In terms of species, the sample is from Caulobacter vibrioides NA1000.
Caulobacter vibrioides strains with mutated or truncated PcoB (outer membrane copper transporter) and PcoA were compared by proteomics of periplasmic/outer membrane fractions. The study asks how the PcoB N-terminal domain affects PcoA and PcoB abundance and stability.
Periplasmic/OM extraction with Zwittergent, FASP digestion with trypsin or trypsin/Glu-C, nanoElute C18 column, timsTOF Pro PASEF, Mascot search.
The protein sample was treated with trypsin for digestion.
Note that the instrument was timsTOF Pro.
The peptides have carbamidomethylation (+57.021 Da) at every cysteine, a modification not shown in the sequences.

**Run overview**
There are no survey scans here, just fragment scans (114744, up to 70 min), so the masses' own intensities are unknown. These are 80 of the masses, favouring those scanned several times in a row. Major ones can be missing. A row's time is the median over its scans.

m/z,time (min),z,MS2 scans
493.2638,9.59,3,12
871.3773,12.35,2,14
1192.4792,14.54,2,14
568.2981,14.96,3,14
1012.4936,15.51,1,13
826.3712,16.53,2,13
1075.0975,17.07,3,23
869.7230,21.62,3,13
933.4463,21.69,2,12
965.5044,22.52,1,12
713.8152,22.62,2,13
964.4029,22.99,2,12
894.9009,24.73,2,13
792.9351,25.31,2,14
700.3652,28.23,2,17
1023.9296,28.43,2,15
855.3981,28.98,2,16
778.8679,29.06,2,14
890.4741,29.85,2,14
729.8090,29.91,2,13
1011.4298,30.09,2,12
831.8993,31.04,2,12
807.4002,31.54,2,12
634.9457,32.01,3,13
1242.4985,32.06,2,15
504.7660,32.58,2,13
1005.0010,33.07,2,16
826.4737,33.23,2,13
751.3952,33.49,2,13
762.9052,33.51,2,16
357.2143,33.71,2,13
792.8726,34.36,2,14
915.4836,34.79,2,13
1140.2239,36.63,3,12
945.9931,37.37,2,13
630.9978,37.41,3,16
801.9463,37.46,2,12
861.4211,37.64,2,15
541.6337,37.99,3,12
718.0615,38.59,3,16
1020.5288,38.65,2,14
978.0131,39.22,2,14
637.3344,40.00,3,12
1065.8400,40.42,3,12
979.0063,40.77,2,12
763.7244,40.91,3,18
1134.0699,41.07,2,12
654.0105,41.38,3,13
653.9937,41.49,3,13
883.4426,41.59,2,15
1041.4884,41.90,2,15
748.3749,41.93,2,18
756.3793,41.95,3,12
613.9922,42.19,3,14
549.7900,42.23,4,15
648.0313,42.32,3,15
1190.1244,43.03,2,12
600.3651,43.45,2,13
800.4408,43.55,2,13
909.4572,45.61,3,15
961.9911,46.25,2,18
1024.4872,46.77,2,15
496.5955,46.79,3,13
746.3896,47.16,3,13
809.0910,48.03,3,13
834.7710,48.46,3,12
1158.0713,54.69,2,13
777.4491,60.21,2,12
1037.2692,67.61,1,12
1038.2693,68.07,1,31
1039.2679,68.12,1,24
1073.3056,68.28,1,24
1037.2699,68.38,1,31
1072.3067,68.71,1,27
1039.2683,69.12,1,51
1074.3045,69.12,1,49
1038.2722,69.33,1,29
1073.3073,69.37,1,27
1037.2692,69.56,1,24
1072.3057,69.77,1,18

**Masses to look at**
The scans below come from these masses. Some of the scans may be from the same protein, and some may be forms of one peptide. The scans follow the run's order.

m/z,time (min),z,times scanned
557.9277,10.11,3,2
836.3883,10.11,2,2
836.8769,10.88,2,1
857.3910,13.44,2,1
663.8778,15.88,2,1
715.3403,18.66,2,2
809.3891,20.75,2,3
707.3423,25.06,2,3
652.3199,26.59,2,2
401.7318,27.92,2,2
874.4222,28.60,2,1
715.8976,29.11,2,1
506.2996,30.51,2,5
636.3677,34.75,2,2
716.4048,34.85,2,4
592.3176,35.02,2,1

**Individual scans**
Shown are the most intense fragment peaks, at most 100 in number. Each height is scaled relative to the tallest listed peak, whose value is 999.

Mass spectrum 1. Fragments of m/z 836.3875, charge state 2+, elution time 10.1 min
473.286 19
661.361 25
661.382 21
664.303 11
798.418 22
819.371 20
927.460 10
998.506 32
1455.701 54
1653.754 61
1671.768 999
Candidate peptides: {"SEQNNTAEHSTGQLR": 0.90}
Identified fragments:
473.286	y4
661.361	y6
798.418	y7
927.460	y8
998.506	y9
1455.701	y13
1671.768	prec

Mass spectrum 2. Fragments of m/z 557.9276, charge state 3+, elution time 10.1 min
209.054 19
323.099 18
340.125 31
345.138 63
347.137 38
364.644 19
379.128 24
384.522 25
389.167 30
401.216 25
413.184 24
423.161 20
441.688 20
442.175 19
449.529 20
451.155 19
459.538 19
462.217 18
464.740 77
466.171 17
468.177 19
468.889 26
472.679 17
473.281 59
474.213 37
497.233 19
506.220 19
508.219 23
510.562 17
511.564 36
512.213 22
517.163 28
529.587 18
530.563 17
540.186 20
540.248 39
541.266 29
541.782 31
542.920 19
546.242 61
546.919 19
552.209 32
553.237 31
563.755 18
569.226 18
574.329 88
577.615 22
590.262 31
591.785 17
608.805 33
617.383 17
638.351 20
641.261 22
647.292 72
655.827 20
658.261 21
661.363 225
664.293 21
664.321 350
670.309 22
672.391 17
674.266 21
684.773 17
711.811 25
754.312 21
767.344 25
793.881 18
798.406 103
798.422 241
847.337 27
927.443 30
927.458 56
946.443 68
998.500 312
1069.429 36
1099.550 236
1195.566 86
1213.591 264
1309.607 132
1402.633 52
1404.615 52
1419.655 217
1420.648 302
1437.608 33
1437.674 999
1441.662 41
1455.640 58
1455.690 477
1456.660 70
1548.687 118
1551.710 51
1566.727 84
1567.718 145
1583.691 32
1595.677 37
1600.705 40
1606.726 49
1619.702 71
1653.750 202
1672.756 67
Same neutral mass as scan 1, at another charge and at about the same time. Shared peaks include scan 1's y4, y6, y7, y8, y9 and y13.
Candidate peptides: {"SEQNNTAEHSTGQLR": 0.99}
Identified fragments:
345.138	b3
473.281	y4
541.266	y10-H2O²⁺
574.329	y5
661.363	y6
664.321	y12²⁺
674.266	b6
798.422	y7
927.458	y8
998.500	y9
1099.550	y10
1195.566	y11-H2O
1213.591	y11
1309.607	y12-H2O
1437.674	y13-H2O
1455.690	y13
1566.727	y14-H2O
1567.718	y14-NH3

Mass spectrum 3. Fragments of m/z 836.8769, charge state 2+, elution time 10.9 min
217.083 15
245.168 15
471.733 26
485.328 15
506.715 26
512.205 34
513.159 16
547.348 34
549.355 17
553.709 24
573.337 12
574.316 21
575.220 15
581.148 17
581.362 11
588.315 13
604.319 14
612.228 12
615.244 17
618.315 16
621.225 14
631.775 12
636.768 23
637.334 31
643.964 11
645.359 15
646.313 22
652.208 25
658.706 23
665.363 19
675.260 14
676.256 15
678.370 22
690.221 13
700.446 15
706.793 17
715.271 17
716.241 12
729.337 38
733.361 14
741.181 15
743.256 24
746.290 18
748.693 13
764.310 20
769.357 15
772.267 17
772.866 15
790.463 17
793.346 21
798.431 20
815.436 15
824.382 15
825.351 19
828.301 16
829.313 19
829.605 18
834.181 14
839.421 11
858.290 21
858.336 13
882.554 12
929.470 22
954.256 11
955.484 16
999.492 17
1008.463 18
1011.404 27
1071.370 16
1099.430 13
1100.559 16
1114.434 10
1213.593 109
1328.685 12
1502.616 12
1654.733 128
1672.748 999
Candidate peptides: {"SEQN[Deamidated]NTAEHSTGQLR": 0.25, "SEQ[Deamidated]NNTAEHSTGQLR": 0.15}
These differ only in where the modification sits.
Identified fragments (first sequence):
217.083	b2
675.260	b6
746.290	b7
798.431	y7
1099.430	b10
1213.593	y11
1672.748	prec

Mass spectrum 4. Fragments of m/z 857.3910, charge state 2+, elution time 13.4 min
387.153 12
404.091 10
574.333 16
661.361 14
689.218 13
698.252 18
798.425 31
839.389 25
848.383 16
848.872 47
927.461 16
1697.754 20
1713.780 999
Compared with scan 2, this peptide measures about 42.01 Da heavier. Shared peaks include that scan's y5, y6, y7 and y8. Moved by the same mass: that scan's b3 to 387.153.
Candidate peptides: {"[Acetyl]-SEQNNTAEHSTGQLR": 0.90}
Identified fragments:
387.153	b3
574.333	y5
661.361	y6
798.425	y7
848.383	prec-H2O²⁺
848.872	prec-NH3²⁺
927.461	y8
1713.780	prec

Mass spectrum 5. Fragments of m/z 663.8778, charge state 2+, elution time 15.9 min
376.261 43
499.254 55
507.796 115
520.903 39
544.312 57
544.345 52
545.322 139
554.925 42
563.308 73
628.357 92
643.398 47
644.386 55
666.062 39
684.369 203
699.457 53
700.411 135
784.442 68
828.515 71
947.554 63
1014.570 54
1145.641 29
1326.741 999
Candidate peptides: {"ALQGEKGVAQVAR": 0.99}
Identified fragments:
499.254	b5
507.796	y10²⁺
544.312	y5
563.308	y11-NH3²⁺
628.357	y12²⁺
643.398	y6
684.369	b7
700.411	y7
828.515	y8
1014.570	y10

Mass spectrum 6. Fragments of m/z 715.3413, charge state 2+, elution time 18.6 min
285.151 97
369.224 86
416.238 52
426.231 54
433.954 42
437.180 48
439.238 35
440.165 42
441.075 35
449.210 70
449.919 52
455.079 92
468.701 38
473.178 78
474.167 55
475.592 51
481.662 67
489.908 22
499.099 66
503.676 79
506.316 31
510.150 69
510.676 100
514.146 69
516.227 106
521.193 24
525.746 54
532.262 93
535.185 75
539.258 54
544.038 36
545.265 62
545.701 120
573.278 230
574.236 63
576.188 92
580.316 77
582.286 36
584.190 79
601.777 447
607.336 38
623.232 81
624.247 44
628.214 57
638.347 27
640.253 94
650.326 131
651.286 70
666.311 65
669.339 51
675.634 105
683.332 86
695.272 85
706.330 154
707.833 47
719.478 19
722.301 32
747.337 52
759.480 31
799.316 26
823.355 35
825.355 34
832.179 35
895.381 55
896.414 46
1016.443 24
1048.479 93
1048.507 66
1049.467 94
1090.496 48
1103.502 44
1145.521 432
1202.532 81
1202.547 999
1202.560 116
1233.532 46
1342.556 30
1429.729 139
Candidate peptides: {"VQGPPGATVADM[Oxidation]DR": 0.90}
Identified fragments:
285.151	b3
426.231	int(PGATV)
437.180	y3
516.227	y10-NH3²⁺
535.185	y4-NH3
601.777	y12²⁺
706.330	prec-H2O²⁺
722.301	y6
823.355	y7
1048.479	y10
1145.521	y11
1202.547	y12

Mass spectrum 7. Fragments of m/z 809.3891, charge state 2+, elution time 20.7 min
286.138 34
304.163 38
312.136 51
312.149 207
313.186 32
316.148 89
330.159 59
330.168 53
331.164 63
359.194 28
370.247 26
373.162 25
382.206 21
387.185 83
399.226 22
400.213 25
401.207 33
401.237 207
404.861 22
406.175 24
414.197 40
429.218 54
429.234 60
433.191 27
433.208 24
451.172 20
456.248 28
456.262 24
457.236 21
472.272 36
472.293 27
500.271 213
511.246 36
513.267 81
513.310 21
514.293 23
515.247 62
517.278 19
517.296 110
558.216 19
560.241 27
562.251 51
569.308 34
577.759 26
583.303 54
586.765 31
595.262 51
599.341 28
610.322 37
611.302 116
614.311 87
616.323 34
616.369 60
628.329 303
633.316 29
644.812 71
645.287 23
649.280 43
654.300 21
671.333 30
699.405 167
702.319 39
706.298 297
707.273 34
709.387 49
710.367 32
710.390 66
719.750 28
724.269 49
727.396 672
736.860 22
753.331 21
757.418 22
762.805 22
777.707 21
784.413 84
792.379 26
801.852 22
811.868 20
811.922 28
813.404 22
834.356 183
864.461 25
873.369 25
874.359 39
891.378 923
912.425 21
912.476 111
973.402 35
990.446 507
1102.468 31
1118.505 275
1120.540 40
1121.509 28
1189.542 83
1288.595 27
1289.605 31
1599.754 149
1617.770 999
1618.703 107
Candidate peptides: {"LTDVAQVGQGSEEER": 0.99}
Identified fragments:
286.138	int(DVA)
304.163	y2
316.148	int(TDV)
330.168	b3
387.185	int(TDVA)
401.237	a4
414.197	int(DVAQ)
429.234	b4
433.208	y3
472.272	a5
500.271	b5
562.251	y4
586.765	y11-NH3²⁺
610.322	b6-H2O
611.302	b6-NH3
628.329	b6
644.812	y12²⁺
649.280	y5
699.405	a7
702.319	y13²⁺
706.298	y6
709.387	b7-H2O
710.367	b7-NH3
727.396	b7
784.413	b8
834.356	y7
873.369	y8-H2O
874.359	y8-NH3
891.378	y8
912.476	b9
990.446	y9
1118.505	y10
1189.542	y11
1288.595	y12
1289.605	y12+i
1617.770	prec

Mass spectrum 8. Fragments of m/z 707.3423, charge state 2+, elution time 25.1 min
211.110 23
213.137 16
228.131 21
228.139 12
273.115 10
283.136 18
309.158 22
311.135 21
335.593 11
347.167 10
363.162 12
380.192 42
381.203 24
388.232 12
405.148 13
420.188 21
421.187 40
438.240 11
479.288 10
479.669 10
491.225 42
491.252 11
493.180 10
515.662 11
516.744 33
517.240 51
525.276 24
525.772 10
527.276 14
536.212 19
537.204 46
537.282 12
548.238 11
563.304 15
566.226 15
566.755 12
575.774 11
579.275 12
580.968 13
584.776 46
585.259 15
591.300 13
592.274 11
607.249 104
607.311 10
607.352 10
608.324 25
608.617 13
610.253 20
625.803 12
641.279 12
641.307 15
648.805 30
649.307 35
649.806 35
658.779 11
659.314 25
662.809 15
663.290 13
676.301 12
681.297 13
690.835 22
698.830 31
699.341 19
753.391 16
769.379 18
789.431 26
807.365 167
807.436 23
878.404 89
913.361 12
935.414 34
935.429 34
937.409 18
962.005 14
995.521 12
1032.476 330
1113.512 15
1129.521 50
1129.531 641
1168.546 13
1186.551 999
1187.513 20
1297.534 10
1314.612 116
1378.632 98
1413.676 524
Compared with scan 6, this peptide measures about 16.00 Da lighter. Shifted by that mass: scan 6's y3 to 421.187, y7 to 807.365, y10 to 1032.476, y11 to 1129.531, y12 to 1186.551.
Candidate peptides: {"VQGPPGATVADMDR": 0.99}
Identified fragments:
211.110	b2-NH3
228.131	b2
309.158	int(GPPG)
380.192	int(QGPP)
421.187	y3
516.744	y10²⁺
536.212	y4
584.776	y12-H2O²⁺
607.249	y5
648.805	y13-H2O²⁺
649.307	y13-H2O²⁺+i
649.806	y13-H2O²⁺+2i
698.830	prec-NH3²⁺
789.431	b9-H2O
807.365	y7
807.436	b9
878.404	y8
935.429	y9
1032.476	y10
1129.531	y11
1168.546	y12-H2O
1186.551	y12
1314.612	y13
1413.676	prec

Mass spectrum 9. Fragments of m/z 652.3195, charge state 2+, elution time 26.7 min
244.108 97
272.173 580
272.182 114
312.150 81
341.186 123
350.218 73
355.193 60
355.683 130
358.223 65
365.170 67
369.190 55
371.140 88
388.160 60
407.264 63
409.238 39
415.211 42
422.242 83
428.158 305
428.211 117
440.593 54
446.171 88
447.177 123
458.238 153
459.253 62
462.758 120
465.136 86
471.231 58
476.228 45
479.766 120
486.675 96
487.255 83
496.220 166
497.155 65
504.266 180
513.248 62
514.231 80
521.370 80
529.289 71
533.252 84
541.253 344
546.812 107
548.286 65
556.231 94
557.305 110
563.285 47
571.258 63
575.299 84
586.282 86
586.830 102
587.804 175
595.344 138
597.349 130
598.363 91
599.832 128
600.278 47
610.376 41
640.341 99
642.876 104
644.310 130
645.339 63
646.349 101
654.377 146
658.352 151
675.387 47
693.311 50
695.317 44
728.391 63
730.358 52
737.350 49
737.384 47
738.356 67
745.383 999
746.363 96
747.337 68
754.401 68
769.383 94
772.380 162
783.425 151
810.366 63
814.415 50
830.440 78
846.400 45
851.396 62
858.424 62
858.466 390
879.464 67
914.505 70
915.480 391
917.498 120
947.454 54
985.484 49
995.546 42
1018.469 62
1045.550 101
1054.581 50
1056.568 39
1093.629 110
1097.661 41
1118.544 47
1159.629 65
Candidate peptides: {"EMQGLSTVADPR": 0.99}
Identified fragments:
272.173	y2
369.190	y3-H2O
371.140	b3-H2O
428.158	b4-H2O
446.171	b4
458.238	y4
541.253	b5-H2O
557.305	y5
587.804	y11²⁺
640.341	y6-H2O
658.352	y6
745.383	y7
747.337	b7
846.400	b8
858.466	y8
915.480	y9

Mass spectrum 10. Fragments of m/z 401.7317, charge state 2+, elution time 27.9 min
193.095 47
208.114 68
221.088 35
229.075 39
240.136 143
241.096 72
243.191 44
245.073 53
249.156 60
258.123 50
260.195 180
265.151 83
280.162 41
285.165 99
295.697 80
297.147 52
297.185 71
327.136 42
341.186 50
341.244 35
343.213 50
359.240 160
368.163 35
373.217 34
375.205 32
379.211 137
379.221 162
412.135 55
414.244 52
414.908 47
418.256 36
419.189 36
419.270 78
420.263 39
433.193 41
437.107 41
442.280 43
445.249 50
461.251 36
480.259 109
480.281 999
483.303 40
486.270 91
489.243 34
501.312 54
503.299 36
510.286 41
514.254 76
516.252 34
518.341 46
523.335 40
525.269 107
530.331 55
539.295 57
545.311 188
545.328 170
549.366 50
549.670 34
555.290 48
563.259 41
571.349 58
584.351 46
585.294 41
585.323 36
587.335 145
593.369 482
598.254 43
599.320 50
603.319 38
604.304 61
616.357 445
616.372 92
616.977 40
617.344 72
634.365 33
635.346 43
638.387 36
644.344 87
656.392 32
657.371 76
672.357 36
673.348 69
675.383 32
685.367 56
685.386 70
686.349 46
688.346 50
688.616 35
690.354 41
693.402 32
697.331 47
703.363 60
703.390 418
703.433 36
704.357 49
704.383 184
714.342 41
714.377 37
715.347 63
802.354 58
Candidate peptides: {"VSAWAIR": 0.70}
Identified fragments:
240.136	b3-H2O
359.240	y3
545.311	y4
599.320	y5-NH3
616.357	y5
685.386	y6-H2O
686.349	y6-NH3
703.390	y6

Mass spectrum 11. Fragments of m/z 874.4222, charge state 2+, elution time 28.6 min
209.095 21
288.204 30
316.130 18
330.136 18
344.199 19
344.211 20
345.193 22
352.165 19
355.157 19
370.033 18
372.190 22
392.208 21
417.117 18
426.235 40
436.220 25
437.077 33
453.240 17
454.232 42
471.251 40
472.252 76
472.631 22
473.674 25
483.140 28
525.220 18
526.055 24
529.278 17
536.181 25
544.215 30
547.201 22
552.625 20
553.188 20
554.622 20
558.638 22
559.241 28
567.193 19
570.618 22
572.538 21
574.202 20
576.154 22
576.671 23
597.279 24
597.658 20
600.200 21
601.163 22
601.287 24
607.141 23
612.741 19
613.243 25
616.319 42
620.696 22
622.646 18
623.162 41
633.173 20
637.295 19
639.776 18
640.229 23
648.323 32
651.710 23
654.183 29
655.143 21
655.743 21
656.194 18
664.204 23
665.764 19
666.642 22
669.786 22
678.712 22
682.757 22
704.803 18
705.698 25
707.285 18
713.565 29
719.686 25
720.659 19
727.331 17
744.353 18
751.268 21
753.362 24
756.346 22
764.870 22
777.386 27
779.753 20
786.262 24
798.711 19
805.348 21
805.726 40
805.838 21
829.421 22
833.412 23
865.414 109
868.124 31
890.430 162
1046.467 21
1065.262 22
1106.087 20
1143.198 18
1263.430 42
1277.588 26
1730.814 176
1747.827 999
Candidate peptides: {"VGSNIGSGWGGQSSADIR": 0.50}
Identified fragments:
288.204	y2
453.240	b5-H2O
454.232	b5-NH3
471.251	b5
648.323	y6
744.353	y15-NH3²⁺
833.412	y8
865.414	prec-H2O²⁺
890.430	y9
1277.588	y13
1747.827	prec

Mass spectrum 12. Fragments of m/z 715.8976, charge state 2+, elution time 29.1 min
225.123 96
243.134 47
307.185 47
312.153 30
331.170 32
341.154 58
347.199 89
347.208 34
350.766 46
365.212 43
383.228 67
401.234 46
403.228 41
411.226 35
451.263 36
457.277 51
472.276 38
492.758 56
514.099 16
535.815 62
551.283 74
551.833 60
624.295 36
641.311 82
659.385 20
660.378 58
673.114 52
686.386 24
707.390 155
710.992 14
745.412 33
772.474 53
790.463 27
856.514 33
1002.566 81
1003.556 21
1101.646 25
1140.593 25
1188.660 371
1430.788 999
Candidate peptides: {"ELSVTEIKQEVR": 0.99}
Identified fragments:
225.123	b2-H2O
243.134	b2
312.153	b3-H2O
403.228	y3
411.226	b4-H2O
451.263	y7²⁺
472.276	int(TEIK)
641.311	b6-H2O
659.385	y5
707.390	prec-NH3²⁺
772.474	y6
1002.566	y8
1101.646	y9
1140.593	b10-NH3
1188.660	y10
1430.788	prec

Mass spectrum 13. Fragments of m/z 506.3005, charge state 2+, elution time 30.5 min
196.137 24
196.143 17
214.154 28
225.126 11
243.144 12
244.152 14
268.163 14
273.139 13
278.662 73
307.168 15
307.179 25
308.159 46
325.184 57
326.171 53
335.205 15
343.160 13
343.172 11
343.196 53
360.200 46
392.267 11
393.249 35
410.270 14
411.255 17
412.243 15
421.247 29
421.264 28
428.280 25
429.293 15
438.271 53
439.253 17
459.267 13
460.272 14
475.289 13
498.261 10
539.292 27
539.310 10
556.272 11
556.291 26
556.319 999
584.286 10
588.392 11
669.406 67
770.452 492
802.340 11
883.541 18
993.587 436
Candidate peptides: {"QITIPVAGGR": 0.99}
Identified fragments:
214.154	a2
225.126	b2-NH3
268.163	int(PVA)
278.662	y6²⁺
325.184	b3-H2O
326.171	b3-NH3
335.205	y7²⁺
343.172	y4-NH3
343.196	b3
360.200	y4
438.271	b4-H2O
439.253	b4-NH3
459.267	y5
539.292	y6-NH3
556.319	y6
669.406	y7
770.452	y8
883.541	y9

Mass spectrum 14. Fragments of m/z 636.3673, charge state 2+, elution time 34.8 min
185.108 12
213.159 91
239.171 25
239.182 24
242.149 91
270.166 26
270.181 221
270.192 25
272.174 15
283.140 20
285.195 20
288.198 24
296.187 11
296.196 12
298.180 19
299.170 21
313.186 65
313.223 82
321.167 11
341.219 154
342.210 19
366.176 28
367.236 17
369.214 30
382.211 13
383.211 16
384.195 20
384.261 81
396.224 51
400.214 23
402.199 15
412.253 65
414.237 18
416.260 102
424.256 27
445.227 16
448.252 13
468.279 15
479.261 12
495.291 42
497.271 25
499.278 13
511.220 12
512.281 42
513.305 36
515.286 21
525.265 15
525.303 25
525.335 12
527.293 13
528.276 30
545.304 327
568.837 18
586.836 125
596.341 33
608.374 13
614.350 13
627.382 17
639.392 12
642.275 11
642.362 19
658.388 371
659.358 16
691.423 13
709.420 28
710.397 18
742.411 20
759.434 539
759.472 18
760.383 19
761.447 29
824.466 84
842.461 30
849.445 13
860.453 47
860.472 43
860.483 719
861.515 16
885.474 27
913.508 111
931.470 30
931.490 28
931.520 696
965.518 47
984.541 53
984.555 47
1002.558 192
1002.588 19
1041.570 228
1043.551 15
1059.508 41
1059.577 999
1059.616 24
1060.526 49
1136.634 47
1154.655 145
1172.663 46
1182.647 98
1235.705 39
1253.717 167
Candidate peptides: {"VLGAATTIEQLR": 0.99}
Identified fragments:
213.159	b2
242.149	int(QL)
270.181	b3
270.192	y2-H2O
313.186	int(LGAA)
313.223	a4
341.219	b4
384.261	a5
412.253	b5
416.260	y3
445.227	int(TTIE)
495.291	b6-H2O
513.305	b6
527.293	y4-H2O
528.276	y4-NH3
545.304	y4
586.836	y11²⁺
596.341	b7-H2O
614.350	b7
658.388	y5
709.420	b8-H2O
742.411	y6-NH3
759.434	y6
860.483	y7
913.508	y8-H2O
931.520	y8
984.541	b10
1002.558	y9
1041.570	y10-H2O
1059.577	y10
1154.655	y11-H2O
1172.663	y11

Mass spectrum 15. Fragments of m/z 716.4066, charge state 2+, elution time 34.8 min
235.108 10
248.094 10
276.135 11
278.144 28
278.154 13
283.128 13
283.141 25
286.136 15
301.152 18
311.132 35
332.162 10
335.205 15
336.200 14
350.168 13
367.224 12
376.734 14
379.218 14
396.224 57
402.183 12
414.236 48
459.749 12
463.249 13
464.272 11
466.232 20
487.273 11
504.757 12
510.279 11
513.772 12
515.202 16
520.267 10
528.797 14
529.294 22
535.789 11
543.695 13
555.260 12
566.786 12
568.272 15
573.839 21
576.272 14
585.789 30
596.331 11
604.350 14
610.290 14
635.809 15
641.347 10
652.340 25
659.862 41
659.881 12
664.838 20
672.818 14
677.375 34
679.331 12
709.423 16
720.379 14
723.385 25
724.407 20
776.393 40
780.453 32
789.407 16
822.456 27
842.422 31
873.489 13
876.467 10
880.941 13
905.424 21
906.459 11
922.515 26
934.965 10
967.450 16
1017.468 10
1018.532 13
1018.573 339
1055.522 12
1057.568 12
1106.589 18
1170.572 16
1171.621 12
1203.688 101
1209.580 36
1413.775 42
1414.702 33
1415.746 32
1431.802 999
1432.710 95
Candidate peptides: {"LDGKPVVAFQVMK": 0.99}
Identified fragments:
278.154	y2
286.136	b3
301.152	int(DGK)
396.224	b4-H2O
414.236	b4
464.272	b9²⁺
487.273	y4-H2O
573.839	y10²⁺
652.340	y5
659.862	y12²⁺
709.423	b7
723.385	y6
780.453	b8
822.456	y7
1018.573	y9
1203.688	y11
1431.802	prec

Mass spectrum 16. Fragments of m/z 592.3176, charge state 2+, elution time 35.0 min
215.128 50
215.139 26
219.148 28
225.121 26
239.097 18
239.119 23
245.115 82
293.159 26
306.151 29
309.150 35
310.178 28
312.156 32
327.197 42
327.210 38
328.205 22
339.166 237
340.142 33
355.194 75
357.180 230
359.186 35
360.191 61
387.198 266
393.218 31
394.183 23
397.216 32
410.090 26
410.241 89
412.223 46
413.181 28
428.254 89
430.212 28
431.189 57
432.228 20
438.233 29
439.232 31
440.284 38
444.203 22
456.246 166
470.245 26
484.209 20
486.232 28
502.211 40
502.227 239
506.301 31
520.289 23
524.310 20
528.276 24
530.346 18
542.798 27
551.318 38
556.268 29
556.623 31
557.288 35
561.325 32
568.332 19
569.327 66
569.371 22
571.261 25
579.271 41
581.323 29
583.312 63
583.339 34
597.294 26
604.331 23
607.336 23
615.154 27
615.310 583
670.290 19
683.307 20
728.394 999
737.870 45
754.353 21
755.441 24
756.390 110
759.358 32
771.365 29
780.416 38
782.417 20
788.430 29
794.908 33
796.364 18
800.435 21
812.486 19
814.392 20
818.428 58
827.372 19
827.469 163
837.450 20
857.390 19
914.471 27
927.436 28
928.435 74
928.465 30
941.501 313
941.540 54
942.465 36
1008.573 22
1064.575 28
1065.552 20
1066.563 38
Candidate peptides: {"EINVIIDPDR": 0.99}
Identified fragments:
215.139	a2
225.121	b2-H2O
339.166	b3-H2O
357.180	b3
387.198	y3
428.254	a4
438.233	b4-H2O
440.284	int(INVI)
456.246	b4
484.209	y4-H2O
502.227	y4
551.318	b5-H2O
569.327	b5
583.312	prec-H2O²⁺
597.294	y5-H2O
615.310	y5
728.394	y6
780.416	b7-NH3
827.469	y7
941.501	y8

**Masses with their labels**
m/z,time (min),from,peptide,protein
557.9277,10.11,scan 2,SEQNNTAEHSTGQLR,acrB
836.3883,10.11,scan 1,SEQNNTAEHSTGQLR,acrB
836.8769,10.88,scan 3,SEQN[Deamidated]NTAEHSTGQLR (only a guess),"acrB, if the peptide is right"
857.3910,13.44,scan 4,[Acetyl]-SEQNNTAEHSTGQLR,acrB
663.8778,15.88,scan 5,ALQGEKGVAQVAR,acrB
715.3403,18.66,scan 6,VQGPPGATVADM[Oxidation]DR,acrB
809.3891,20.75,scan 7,LTDVAQVGQGSEEER,acrB
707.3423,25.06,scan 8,VQGPPGATVADMDR,acrB
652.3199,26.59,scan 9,EMQGLSTVADPR,acrB
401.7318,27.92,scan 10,VSAWAIR (uncertain),"acrB, if the peptide is right"
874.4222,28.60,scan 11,VGSNIGSGWGGQSSADIR (only a guess),"acrB, if the peptide is right"
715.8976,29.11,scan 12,ELSVTEIKQEVR,acrB
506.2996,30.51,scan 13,QITIPVAGGR,acrB
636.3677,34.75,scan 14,VLGAATTIEQLR,acrB
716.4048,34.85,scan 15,LDGKPVVAFQVMK,acrB
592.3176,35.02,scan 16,EINVIIDPDR,acrB

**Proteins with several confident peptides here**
- Scans 1, 2, 4, 5, 6, 7, 8, 9, 12, 13, 14, 15 and 16: 10 peptides of Cation/multidrug efflux pump AcrB (acrB, A0A0H3CCS3). These scans cover residues 2-16, 178-190, 197-206, 244-265, 269-283, 288-300, 567-580, 632-643 and 687-698 of its 1041 residues. Scans 3, 10 and 11 may belong here too.